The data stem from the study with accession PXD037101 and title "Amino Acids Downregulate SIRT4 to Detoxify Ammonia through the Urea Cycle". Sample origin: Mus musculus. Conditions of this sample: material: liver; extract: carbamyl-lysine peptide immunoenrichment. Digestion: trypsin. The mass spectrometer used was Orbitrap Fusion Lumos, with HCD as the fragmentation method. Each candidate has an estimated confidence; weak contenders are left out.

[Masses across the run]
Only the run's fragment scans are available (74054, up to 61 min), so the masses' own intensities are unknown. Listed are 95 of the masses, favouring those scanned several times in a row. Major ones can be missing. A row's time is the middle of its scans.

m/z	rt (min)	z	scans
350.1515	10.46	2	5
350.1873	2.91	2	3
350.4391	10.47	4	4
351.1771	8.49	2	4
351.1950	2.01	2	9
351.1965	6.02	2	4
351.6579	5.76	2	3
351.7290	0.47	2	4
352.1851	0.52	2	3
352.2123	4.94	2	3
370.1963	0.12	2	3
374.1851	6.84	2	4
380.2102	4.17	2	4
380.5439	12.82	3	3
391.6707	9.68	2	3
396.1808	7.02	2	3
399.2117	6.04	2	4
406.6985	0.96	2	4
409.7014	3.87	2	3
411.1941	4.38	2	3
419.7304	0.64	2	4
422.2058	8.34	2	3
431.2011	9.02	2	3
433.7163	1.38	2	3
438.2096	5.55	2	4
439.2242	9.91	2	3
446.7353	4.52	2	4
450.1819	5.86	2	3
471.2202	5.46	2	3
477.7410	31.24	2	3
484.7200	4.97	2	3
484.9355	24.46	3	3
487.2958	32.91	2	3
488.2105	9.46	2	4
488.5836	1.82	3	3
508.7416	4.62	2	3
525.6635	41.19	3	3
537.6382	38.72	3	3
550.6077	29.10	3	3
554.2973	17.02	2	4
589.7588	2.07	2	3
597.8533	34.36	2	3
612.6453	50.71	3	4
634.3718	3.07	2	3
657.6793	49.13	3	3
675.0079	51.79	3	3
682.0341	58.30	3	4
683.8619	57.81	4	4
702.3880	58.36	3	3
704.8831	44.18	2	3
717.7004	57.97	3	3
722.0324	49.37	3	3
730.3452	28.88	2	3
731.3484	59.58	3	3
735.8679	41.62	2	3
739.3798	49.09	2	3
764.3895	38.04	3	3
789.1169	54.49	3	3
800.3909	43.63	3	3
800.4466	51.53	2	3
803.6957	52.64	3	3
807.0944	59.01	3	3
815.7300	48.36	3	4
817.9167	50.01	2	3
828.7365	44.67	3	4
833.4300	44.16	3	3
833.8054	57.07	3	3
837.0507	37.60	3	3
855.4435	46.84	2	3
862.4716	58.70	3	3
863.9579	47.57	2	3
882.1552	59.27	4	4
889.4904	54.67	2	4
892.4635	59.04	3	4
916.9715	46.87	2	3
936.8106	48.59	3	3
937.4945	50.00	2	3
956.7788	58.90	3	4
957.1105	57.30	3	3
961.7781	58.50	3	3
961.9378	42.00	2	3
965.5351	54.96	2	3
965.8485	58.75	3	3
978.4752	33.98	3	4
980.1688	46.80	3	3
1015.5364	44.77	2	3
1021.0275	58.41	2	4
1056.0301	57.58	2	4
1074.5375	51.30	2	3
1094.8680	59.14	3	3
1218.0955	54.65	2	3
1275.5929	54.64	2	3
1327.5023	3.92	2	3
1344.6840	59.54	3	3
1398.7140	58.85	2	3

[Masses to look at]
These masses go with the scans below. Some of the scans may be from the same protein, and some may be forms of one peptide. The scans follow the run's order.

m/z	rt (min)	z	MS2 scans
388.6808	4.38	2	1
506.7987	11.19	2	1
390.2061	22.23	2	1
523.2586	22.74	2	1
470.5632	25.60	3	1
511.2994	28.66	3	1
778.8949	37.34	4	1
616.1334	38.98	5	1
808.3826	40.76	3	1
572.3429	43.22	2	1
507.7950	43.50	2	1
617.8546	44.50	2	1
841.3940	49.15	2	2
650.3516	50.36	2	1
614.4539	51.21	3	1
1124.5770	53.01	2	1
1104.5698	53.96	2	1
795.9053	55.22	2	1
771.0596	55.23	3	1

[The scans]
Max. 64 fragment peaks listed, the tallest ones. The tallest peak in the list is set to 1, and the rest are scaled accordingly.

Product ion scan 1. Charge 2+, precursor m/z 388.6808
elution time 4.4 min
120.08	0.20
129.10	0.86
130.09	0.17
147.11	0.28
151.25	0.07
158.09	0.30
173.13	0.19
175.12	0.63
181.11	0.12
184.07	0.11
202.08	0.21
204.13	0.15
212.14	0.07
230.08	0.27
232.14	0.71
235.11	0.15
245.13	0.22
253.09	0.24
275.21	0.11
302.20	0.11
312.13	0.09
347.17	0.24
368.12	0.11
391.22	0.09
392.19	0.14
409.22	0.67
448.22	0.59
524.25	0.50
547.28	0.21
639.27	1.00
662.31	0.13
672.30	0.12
Fragment ions:
y1: 175.12
y2: 232.14
y3: 347.17
y4: 448.22
y5: 547.28
y6: 662.31
b2: 230.08
y1-NH3: 158.09
a2: 202.08
Sequences that fit:
- NDVTDGR | confident
From: E3 SUMO-protein ligase RanBP2 (Ranbp2, Q9ERU9)

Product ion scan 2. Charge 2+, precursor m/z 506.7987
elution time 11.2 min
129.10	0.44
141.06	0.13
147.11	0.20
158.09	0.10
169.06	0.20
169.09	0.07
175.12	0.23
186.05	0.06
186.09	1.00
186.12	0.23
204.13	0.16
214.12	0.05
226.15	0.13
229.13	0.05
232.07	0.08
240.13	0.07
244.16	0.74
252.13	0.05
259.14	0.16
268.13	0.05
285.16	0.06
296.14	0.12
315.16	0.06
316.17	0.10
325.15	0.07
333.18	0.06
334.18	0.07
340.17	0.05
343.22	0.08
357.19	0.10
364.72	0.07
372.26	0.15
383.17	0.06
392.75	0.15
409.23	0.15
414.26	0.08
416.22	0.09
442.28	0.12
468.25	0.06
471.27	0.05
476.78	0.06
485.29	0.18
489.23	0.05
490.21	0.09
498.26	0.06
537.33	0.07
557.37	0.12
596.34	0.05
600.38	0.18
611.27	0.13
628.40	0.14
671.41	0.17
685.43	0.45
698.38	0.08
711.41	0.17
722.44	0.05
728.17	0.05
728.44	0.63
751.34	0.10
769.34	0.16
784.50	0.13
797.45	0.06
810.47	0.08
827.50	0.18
Fragment ions:
y1: 147.11
y2: 244.16
y3: 372.26
y5: 600.38
y6: 671.41
y7: 728.44
y7++: 364.72
y8: 827.50
y8++: 414.26
y9++: 471.27
b2: 186.09
b3: 285.16
y1-H2O: 129.10
y2-H2O: 226.15
y7-NH3: 711.41
y8-NH3: 810.47
b2-NH3: 169.06
b3-NH3: 268.13
b4-NH3: 325.15
a2: 158.09
internal NV-CO: 186.12
internal NV: 214.12
Sequences that fit:
- ANVGAGK[+43.0058]KPK | fairly confident
From: Small ribosomal subunit protein eS24 (Rps24, P62849)

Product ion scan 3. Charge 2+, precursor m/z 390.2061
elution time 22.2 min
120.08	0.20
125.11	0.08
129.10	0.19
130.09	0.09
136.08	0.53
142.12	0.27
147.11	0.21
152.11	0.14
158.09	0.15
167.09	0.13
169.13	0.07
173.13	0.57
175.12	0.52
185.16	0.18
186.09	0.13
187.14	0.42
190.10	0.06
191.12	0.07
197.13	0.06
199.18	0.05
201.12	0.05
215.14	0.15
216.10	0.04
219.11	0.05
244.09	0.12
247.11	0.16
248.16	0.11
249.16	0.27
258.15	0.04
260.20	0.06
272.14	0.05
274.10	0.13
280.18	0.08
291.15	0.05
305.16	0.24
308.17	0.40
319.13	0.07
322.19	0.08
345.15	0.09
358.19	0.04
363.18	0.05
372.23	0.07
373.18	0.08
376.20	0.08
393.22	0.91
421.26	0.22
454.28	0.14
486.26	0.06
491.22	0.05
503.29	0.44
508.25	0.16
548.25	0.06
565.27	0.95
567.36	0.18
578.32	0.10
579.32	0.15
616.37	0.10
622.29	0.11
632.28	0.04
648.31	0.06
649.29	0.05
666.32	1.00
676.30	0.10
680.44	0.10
Fragment ions:
y1: 175.12
y2: 322.19
y3: 393.22
y4: 508.25
y5: 565.27
y6: 666.32
b2: 215.14
y1-NH3: 158.09
y2-NH3: 305.16
y3-NH3: 376.20
y4-NH3: 491.22
y5-NH3: 548.25
y6-H2O: 648.31
y6-NH3: 649.29
b2-H2O: 197.13
a2: 187.14
internal AF-CO: 191.12
internal AF: 219.11
internal GDA: 244.09
internal TGD: 274.10
Imm-F: 120.08
Sequences that fit:
- LTGDAFR | confident
From: Thioredoxin domain-containing protein 12 (Txndc12, Q9CQU0)

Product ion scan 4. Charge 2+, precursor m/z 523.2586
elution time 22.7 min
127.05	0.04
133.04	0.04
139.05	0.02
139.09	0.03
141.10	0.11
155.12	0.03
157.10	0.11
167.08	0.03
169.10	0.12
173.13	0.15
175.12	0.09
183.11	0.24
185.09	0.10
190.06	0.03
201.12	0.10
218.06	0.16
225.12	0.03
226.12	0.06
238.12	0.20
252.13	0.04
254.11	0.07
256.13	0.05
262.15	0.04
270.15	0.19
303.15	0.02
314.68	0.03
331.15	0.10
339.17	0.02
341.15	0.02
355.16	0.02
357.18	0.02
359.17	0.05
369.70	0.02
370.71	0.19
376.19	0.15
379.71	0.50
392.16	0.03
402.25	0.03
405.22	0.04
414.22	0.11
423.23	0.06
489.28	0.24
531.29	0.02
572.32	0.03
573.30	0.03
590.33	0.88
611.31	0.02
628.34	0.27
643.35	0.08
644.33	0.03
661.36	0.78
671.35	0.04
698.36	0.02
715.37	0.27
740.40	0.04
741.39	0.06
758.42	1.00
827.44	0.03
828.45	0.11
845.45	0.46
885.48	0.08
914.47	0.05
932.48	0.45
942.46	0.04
Fragment ions:
y1: 175.12
y3: 402.25
y4: 531.29
y5: 628.34
y5++: 314.68
y6: 715.37
y8: 885.48
b2: 218.06
b3: 331.15
y5-NH3: 611.31
a1: 133.04
a2: 190.06
a3: 303.15
Sequences that fit:
- C[+57.0215]GLSPEQVR | fairly confident
From: Aldehyde oxidase 1 (Aox1, O54754)
Looks chimeric with: LSSPATLNSR, 2+, precursor 523.29. Ions: b2 201.12, y2 262.15, y3 376.19, y4 489.28, y5 590.33, y6 661.36, y7 758.42, y8 845.45, y9 932.48

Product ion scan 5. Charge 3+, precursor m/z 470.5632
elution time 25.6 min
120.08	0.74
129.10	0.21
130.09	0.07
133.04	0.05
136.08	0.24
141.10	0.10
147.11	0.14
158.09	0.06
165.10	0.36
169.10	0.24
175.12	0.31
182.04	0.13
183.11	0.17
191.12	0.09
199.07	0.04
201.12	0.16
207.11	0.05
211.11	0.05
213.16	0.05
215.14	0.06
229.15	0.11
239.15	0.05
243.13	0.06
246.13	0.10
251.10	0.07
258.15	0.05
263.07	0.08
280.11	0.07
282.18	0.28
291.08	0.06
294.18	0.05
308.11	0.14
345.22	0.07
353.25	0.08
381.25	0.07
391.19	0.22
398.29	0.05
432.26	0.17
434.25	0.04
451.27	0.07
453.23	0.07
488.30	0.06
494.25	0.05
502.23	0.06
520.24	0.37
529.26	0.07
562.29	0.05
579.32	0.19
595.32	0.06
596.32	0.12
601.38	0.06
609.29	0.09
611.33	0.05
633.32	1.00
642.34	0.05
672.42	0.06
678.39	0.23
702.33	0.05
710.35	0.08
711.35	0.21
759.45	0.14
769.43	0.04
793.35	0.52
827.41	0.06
Fragment ions:
y1: 147.11
y2: 294.18
y3++: 183.11
y4: 494.25
y5: 609.29
y9++: 520.24
b6: 702.33
y1-H2O: 129.10
y1-NH3: 130.09
Imm-F: 120.08
Imm-C(cam): 133.04
Sequences that fit:
- KLEC[+57.0215]GNVDEAFK | confident
From: Aldehyde oxidase 1 (Aox1, O54754)

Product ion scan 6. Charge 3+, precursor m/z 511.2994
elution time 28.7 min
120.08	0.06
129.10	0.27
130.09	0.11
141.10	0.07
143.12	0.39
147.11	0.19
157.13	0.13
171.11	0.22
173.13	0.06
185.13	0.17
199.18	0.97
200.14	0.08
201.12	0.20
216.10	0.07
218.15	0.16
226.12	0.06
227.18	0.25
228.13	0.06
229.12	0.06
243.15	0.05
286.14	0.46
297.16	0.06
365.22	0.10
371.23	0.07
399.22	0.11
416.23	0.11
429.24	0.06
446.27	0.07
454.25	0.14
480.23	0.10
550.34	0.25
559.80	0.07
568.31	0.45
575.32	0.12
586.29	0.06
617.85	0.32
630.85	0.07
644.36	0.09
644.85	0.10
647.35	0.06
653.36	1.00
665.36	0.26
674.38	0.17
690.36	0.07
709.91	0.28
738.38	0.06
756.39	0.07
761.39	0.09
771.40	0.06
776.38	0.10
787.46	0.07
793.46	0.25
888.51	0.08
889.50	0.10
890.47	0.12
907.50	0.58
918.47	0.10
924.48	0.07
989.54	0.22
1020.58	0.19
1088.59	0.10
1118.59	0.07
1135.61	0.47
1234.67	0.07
Fragment ions:
y1: 147.11
y4: 550.34
y5: 665.36
y6: 793.46
y7: 907.50
y7++: 454.25
y8: 1020.58
y9: 1135.61
y9++: 568.31
y11++: 653.36
y12++: 709.91
b2: 227.18
y1-H2O: 129.10
y1-NH3: 130.09
y5-H2O: 647.35
y7-H2O: 889.50
y7-NH3: 890.47
y9-NH3: 1118.59
y9-NH3++: 559.80
y11-H2O++: 644.36
y11-NH3++: 644.85
a2: 199.18
internal IG-CO: 143.12
internal IG: 171.11
internal IN-CO: 200.14
internal ID-CO: 201.12
internal IN: 228.13
internal ID: 229.12
internal NK: 243.15
internal GID: 286.14
internal IGID: 399.22
Imm-F: 120.08
Sequences that fit:
- IIGIDINKDKFQK | confident
From: All-trans-retinol dehydrogenase [NAD(+)] ADH7 (Adh7, Q64437)

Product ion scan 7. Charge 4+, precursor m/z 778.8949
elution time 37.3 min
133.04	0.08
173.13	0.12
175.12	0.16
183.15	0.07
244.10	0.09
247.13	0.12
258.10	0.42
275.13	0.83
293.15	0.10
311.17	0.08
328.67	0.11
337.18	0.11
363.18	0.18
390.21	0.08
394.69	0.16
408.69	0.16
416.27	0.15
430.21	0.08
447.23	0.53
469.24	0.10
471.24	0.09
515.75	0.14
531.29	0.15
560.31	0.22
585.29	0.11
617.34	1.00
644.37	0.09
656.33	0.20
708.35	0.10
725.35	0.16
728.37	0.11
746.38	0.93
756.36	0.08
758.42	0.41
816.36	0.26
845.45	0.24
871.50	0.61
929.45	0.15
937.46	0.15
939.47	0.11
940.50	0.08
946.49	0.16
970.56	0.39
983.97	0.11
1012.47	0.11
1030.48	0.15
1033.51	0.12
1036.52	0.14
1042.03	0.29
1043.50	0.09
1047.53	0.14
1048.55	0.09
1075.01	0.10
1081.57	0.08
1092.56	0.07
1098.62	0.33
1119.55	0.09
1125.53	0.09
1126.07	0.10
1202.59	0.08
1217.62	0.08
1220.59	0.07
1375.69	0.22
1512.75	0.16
Fragment ions:
y1: 175.12
y3: 390.21
y4: 447.23
y5: 560.31
y6: 617.34
y7: 746.38
y8: 845.45
y9: 946.49
y10: 1047.53
y14: 1375.69
y15: 1512.75
y20++: 1042.03
y21++: 1092.56
b2: 275.13
b4: 471.24
b5: 585.29
b5++: 293.15
b6: 656.33
b6++: 328.67
b7: 816.36
b7++: 408.69
b8: 929.45
b9: 1030.48
b9++: 515.75
b18++: 983.97
b19++: 1033.51
y4-NH3: 430.21
y7-H2O: 728.37
y23-NH3++: 1220.59
b9-H2O: 1012.47
b17-H2O++: 939.47
b20-H2O++: 1075.01
b21-H2O++: 1125.53
a2: 247.13
internal PVN: 311.17
internal PIC[+57.0215]SLH: 708.35
Imm-C(cam): 133.04
Sequences that fit:
- HHPVNAC[+57.0215]LTPIC[+57.0215]SLHGTAVTTVEGLGNTR | confident
From: Aldehyde oxidase 1 (Aox1, O54754)

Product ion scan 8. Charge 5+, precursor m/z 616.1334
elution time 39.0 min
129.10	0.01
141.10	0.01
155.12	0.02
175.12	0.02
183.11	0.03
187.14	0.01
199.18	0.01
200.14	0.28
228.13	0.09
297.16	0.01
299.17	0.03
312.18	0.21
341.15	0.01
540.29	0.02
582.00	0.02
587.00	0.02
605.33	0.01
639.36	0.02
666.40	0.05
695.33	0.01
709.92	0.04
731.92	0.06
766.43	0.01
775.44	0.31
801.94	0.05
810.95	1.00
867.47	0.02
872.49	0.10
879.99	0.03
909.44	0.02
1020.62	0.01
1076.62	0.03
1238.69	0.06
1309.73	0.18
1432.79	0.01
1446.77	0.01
Fragment ions:
y13++: 709.92
y16++: 879.99
y16+++: 587.00
b8: 909.44
y1-H2O: 129.10
a2: 187.14
Sequences that fit:
- TLTHQNVDPAQLPQDPIGRPIMHLSGIK | tentative
From: Aldehyde oxidase 1 (Aox1, O54754), if the peptide is right
Looks chimeric with: NIASMVRPGGLLVIDHR, 3+, precursor 616.68. Ions: y1 175.12, b2 228.13, b3 299.17, y2 312.18, y4 540.29, y5 639.36, y10 1076.62

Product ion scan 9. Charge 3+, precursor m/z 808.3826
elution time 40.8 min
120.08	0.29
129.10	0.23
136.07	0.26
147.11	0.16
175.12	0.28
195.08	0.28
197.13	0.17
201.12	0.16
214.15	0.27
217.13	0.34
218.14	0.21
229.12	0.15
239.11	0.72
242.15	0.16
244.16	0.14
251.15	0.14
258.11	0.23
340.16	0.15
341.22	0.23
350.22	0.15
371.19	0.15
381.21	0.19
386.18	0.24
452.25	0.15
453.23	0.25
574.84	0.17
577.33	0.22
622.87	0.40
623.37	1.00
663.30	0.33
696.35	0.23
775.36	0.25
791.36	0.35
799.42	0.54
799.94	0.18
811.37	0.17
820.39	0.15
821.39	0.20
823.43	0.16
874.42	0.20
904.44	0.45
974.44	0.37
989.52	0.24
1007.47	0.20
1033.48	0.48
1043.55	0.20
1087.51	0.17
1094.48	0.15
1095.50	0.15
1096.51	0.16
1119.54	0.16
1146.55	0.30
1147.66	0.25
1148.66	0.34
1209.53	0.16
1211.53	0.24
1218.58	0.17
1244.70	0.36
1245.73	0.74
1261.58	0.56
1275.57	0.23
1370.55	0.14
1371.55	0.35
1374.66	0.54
Fragment ions:
y1: 147.11
y2: 218.14
y3: 381.21
y6: 696.35
y7: 811.37
y8: 974.44
y9: 1087.51
y10: 1218.58
y11: 1275.57
b2: 239.11
b3: 386.18
y1-H2O: 129.10
y2-NH3: 201.12
y6-NH3++: 340.16
b20-H2O++: 1094.48
Imm-F: 120.08
Imm-Y: 136.07
Sequences that fit:
- THFGGGK[+57.0215]TTGFGMIYDSLDYAK | doubtful
From: Small ribosomal subunit protein eS24 (Rps24, P62849), if the peptide is right

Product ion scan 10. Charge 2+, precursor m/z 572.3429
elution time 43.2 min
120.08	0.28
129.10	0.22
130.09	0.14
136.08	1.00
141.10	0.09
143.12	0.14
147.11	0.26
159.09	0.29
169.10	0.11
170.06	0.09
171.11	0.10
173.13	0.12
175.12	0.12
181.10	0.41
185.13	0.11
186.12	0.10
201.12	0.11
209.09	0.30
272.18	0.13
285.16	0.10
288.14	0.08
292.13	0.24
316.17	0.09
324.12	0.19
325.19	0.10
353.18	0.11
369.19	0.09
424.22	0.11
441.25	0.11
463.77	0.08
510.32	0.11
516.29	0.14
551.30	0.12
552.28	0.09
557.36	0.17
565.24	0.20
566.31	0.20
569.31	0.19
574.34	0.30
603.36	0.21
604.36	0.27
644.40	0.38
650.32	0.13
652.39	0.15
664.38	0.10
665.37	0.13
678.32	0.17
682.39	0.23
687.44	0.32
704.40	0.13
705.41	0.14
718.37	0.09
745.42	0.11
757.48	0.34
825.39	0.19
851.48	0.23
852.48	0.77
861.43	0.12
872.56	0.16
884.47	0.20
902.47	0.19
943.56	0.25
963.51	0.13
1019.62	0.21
Fragment ions:
y1: 147.11
y5: 557.36
y6: 644.40
y7: 757.48
y8: 943.56
b2: 201.12
b8: 884.47
y1-H2O: 129.10
y1-NH3: 130.09
y8-NH3++: 463.77
b3-H2O: 369.19
b5-H2O: 569.31
a2: 173.13
Imm-W: 159.09
Sequences that fit:
- VTWISPVTLK | confident
From: Aldehyde oxidase 1 (Aox1, O54754)

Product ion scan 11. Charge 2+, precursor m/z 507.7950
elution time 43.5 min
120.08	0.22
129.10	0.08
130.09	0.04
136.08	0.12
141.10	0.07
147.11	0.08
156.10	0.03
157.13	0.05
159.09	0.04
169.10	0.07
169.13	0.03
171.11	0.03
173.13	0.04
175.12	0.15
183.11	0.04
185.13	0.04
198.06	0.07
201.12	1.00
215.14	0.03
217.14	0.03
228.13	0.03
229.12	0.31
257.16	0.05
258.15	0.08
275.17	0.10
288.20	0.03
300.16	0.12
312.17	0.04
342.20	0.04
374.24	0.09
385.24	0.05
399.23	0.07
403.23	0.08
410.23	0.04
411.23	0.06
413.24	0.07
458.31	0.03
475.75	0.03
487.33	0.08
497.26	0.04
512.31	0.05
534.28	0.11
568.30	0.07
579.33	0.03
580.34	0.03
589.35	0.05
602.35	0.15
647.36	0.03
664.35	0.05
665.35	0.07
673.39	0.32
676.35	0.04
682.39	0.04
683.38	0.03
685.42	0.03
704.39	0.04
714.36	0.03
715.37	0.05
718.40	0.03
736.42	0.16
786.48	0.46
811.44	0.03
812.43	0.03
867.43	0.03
Fragment ions:
y1: 147.11
y2: 275.17
y3: 374.24
y4: 487.33
y5: 602.35
y6: 673.39
y7: 786.48
b2: 229.12
b3: 342.20
b4: 413.24
y1-H2O: 129.10
y1-NH3: 130.09
y2-H2O: 257.16
y2-NH3: 258.15
a2: 201.12
a4: 385.24
internal LA-CO: 157.13
internal LA: 185.13
internal VQ: 228.13
internal LAD: 300.16
internal ADIV: 399.23
Sequences that fit:
- DILADIVQK | confident
From: Aldehyde oxidase 1 (Aox1, O54754)

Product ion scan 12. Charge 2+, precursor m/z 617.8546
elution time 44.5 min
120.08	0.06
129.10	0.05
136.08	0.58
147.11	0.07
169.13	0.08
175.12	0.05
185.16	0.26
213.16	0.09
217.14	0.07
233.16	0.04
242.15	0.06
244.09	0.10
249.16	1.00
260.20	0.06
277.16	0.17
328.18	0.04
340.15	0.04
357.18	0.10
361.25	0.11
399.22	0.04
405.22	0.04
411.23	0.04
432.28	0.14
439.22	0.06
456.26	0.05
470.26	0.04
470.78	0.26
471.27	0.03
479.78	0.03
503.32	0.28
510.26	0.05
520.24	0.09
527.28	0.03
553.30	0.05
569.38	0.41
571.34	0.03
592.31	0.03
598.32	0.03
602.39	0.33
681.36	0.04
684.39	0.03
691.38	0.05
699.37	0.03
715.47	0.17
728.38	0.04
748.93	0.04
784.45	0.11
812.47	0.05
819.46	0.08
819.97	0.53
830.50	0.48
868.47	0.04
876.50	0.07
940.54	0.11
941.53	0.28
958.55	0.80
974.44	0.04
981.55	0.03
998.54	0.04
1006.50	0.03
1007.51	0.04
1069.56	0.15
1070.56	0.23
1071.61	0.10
Fragment ions:
y1: 147.11
y2: 260.20
y3: 361.25
y4: 432.28
y5: 503.32
y6: 602.39
y7: 715.47
y8: 830.50
y9: 958.55
y9++: 479.78
b2: 277.16
b3: 405.22
b4: 520.24
y1-H2O: 129.10
y9-H2O: 940.54
y9-NH3: 941.53
y9-H2O++: 470.78
y9-NH3++: 471.27
a2: 249.16
internal IV-CO: 185.16
internal IV: 213.16
internal IQ: 242.15
internal QD: 244.09
internal DIV: 328.18
internal IQD: 357.18
internal DIVA: 399.22
internal IQDI: 470.26
Imm-Y: 136.08
Sequences that fit:
- YIQDIVAATLK | confident
From: Aldehyde oxidase 1 (Aox1, O54754)

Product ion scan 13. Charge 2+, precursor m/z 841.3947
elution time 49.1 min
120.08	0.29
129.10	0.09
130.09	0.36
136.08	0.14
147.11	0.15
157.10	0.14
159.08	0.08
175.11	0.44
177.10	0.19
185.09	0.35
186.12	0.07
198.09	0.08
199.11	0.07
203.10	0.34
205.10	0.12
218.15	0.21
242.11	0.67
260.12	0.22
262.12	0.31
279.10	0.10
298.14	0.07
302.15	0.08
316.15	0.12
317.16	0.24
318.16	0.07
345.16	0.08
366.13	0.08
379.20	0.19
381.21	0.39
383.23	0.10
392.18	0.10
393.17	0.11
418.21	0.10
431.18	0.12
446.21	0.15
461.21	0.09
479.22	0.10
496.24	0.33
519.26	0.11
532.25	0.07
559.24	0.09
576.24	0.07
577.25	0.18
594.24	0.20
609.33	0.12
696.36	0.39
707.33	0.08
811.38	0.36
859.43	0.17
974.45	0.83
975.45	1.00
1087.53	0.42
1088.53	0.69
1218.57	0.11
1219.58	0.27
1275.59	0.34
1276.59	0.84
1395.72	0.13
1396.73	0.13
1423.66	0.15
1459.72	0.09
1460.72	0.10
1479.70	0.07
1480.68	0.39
Fragment ions:
y1: 147.11
y2: 218.15
y3: 381.21
y4: 496.24
y5: 609.33
y6: 696.36
y7: 811.38
y8: 974.45
y9: 1087.53
y10: 1218.57
y11: 1275.59
y13: 1479.70
b2: 203.10
b3: 260.12
y1-H2O: 129.10
y1-NH3: 130.09
y4-NH3: 479.22
b2-H2O: 185.09
b3-H2O: 242.11
b5-H2O: 446.21
b6-H2O: 577.25
a2: 175.11
internal TG: 159.08
internal GF-CO: 177.10
internal GF: 205.10
internal GFG: 262.12
internal YD: 279.10
internal DSL-H2O: 298.14
internal GMI: 302.15
internal DSL: 316.15
internal IYD: 392.18
internal DSLD: 431.18
Imm-F: 120.08
Imm-Y: 136.08
y8 M+1: 975.45
Sequences that fit:
- TTGFGMIYDSLDYAK | confident
From: Small ribosomal subunit protein eS24 (Rps24, P62849)

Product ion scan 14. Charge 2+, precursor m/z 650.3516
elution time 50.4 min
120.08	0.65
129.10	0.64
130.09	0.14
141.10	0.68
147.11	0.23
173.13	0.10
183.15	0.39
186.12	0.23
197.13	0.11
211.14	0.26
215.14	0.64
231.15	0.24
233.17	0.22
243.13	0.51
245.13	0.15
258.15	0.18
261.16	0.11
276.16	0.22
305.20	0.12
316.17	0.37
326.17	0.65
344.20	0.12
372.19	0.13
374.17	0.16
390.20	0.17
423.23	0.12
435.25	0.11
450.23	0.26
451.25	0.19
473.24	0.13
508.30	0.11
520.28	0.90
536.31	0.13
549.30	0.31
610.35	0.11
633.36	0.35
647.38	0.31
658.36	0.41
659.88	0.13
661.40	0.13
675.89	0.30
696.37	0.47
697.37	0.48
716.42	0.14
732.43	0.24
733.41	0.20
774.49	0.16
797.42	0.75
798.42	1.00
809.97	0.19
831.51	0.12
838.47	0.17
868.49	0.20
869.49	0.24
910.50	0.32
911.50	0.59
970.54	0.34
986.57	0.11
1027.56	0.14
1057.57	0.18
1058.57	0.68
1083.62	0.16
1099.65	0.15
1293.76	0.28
Fragment ions:
y4: 450.23
y5: 549.30
y6: 696.37
y7: 797.42
y8: 910.50
y9: 1057.57
b2: 243.13
b3: 390.20
y9-H2O++: 520.28
b3-H2O: 372.19
a2: 215.14
Imm-F: 120.08
Sequences that fit:
- ELFLTFVTSSR | confident
From: Aldehyde oxidase 1 (Aox1, O54754)

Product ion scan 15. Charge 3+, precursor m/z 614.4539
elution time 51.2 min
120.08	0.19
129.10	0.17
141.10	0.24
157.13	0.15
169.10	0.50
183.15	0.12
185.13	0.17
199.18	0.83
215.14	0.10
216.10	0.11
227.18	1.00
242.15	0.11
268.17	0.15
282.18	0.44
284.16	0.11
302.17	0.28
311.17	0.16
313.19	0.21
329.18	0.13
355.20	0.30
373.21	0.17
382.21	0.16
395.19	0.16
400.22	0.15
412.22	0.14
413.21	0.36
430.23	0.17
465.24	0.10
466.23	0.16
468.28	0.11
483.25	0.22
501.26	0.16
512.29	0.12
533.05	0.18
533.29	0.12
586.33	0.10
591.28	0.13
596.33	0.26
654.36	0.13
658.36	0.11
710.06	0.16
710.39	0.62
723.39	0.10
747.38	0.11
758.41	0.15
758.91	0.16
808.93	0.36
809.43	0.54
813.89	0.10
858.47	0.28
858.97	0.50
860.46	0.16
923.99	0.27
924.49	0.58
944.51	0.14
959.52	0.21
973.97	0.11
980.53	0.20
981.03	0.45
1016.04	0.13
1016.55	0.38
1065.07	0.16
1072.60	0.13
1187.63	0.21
Fragment ions: none made
Sequences that fit: unknown

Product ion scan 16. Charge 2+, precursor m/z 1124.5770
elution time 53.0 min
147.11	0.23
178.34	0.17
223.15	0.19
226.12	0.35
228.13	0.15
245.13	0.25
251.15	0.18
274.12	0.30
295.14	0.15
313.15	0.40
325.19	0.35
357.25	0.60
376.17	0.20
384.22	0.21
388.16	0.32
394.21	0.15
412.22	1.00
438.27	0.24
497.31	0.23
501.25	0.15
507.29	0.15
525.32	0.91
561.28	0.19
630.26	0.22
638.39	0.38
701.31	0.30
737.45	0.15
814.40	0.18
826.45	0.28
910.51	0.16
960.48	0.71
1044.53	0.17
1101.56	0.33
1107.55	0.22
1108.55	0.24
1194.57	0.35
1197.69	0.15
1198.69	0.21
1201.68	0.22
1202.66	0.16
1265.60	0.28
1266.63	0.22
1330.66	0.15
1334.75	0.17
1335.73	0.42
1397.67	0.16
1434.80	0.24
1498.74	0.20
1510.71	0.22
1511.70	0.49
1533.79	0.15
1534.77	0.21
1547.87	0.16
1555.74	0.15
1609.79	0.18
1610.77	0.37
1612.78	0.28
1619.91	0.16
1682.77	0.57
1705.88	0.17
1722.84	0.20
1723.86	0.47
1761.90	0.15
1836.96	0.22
Fragment ions:
y1: 147.11
y9: 960.48
y10: 1107.55
y11: 1194.57
y12: 1265.60
y14: 1511.70
y15: 1610.77
y16: 1723.86
y17: 1836.96
b3: 313.15
b4: 412.22
b6: 638.39
b7: 737.45
b3-H2O: 295.14
b4-H2O: 394.21
b5-H2O: 507.29
a4: 384.22
internal PQV: 325.19
internal PQVI: 438.27
y10 M+1: 1108.55
Sequences that fit:
- SPQVILVN[+0.9840]MASFPEC[+57.0215]TAAAIK | fairly confident
- SPQVILVNMASFPEC[+57.0215]TAAAIK via the M+1 peak | doubtful
Either deamidation, or the instrument picked a heavier isotope.
From: Ribosome-recycling factor, mitochondrial (Mrrf, Q9D6S7)

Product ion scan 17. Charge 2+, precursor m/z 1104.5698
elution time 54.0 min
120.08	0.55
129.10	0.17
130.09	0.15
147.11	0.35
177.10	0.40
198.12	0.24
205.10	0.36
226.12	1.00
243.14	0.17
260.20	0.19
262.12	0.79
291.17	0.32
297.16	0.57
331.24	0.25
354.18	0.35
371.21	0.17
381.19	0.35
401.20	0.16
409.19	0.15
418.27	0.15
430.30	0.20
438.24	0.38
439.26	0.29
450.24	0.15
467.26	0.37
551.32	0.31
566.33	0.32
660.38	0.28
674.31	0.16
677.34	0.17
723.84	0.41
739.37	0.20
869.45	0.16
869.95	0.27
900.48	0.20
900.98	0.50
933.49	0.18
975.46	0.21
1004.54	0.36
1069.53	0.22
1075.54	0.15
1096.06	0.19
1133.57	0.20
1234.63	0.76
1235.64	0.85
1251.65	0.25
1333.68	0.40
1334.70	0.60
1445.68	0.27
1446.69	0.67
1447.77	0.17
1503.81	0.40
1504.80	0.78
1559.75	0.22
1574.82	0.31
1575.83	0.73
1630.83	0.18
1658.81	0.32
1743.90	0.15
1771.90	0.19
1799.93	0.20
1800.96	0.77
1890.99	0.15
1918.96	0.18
Fragment ions:
y1: 147.11
y2: 260.20
y3: 331.24
y4: 430.30
y6: 660.38
y8: 933.49
y9: 1004.54
y10: 1133.57
y11: 1234.63
y12: 1333.68
y14: 1503.81
y15: 1574.82
y17: 1799.93
y17++: 900.48
b2: 205.10
b3: 262.12
b4: 409.19
b11: 1075.54
y1-H2O: 129.10
y1-NH3: 130.09
a2: 177.10
p-NH3++: 1096.06
internal PQA: 297.16
internal PQAG: 354.18
internal VTEA: 401.20
internal PQAGL: 467.26
internal PQAGLV: 566.33
Imm-F: 120.08
y11 M+1: 1235.64
Sequences that fit:
- GFGFPQAGLVTEAC[+57.0215]ITEVAIK | confident
From: Aldehyde oxidase 1 (Aox1, O54754)

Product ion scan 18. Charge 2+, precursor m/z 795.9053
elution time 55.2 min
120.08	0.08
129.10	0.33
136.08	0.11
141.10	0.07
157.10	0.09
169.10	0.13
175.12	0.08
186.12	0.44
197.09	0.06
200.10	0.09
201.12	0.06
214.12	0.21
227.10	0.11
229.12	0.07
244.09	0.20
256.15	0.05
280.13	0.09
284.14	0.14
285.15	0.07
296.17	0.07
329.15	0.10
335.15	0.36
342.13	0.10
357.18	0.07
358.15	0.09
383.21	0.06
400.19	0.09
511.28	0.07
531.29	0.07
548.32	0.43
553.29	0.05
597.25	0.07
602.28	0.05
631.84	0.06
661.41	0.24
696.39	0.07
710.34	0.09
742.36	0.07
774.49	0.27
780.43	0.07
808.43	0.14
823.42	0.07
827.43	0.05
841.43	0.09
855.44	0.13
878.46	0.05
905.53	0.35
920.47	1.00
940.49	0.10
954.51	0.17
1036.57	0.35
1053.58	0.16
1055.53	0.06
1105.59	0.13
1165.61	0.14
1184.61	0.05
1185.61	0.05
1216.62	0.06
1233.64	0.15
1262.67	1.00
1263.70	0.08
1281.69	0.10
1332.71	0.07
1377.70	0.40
Fragment ions:
y1: 175.12
y4: 548.32
y5: 661.41
y6: 774.49
y7: 905.53
y8: 1036.57
y9: 1165.61
y10: 1262.67
y10++: 631.84
y11: 1377.70
b2: 214.12
b3: 329.15
y4-NH3: 531.29
b2-NH3: 197.09
a2: 186.12
internal PE: 227.10
internal DPE: 342.13
internal PEM: 358.15
Imm-Y: 136.08
Sequences that fit:
- NVDPEMMLLPYLR | confident
From: Aldehyde oxidase 1 (Aox1, O54754)

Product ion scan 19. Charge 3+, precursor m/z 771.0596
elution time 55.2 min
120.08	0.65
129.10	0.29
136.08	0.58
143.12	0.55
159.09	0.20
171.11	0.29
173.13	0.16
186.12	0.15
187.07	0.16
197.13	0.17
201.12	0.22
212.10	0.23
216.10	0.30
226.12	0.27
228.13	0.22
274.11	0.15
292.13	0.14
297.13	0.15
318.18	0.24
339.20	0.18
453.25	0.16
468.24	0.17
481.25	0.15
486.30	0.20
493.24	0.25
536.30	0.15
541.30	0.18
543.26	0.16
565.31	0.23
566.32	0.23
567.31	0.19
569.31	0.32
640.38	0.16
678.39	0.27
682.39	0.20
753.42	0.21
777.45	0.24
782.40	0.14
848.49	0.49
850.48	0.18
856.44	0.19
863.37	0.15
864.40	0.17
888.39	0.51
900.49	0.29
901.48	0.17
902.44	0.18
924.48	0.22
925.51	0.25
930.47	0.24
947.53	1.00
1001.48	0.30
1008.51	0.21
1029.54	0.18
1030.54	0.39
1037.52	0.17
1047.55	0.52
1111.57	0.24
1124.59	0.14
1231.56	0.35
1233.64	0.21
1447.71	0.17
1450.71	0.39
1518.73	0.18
Fragment ions:
y5: 569.31
y6: 682.39
y7: 753.42
y8: 900.49
y9: 1047.55
y11: 1233.64
y13: 1450.71
y14++: 782.40
b2: 171.11
b3: 228.13
y1-H2O: 129.10
y9-H2O: 1029.54
y9-NH3: 1030.54
y10-NH3++: 565.31
a2: 143.12
internal FLG: 318.18
Imm-F: 120.08
Sequences that fit:
- GLGESGVFLGC[+57.0215]SVFFAIHDAVK via the M+1 peak | fairly confident
From: Aldehyde oxidase 1 (Aox1, O54754)

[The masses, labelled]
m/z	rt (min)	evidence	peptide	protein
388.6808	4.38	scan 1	NDVTDGR	Ranbp2
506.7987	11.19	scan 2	ANVGAGK[+43.0058]KPK	Rps24
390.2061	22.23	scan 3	LTGDAFR	Txndc12
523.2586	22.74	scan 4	C[+57.0215]GLSPEQVR	Aox1
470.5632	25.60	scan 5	KLEC[+57.0215]GNVDEAFK	Aox1
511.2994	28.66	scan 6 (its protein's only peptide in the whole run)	IIGIDINKDKFQK	Adh7 (rests on one peptide)
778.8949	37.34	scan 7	HHPVNAC[+57.0215]LTPIC[+57.0215]SLHGTAVTTVEGLGNTR	Aox1
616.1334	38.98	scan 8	TLTHQNVDPAQLPQDPIGRPIMHLSGIK (uncertain)	Aox1, if the peptide is right
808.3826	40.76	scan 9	THFGGGK[+57.0215]TTGFGMIYDSLDYAK (only a guess)	Rps24, if the peptide is right
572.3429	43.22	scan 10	VTWISPVTLK	Aox1
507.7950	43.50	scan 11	DILADIVQK	Aox1
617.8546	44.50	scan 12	YIQDIVAATLK	Aox1
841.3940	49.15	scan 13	TTGFGMIYDSLDYAK	Rps24
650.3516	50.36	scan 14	ELFLTFVTSSR	Aox1
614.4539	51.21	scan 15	not assigned	-
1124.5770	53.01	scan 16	SPQVILVN[+0.9840]MASFPEC[+57.0215]TAAAIK	Mrrf
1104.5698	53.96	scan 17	GFGFPQAGLVTEAC[+57.0215]ITEVAIK	Aox1
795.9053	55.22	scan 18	NVDPEMMLLPYLR	Aox1
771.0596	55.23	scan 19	GLGESGVFLGC[+57.0215]SVFFAIHDAVK via the M+1 peak	Aox1

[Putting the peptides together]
- Scans 2 and 13: 2 peptides of Small ribosomal subunit protein eS24 (Rps24, P62849). These scans cover residues 69-83 and 123-132 of its 133 residues. Scan 9 may belong here too.
- Scans 4, 5, 7, 10, 11, 12, 14, 17, 18 and 19: 10 peptides of Aldehyde oxidase 1 (Aox1, O54754). These scans cover residues 19-31, 67-95, 240-249, 316-324, 608-618, 717-728, 775-785, 917-946 and 1262-1283 of its 1333 residues. Scan 8 may belong here too.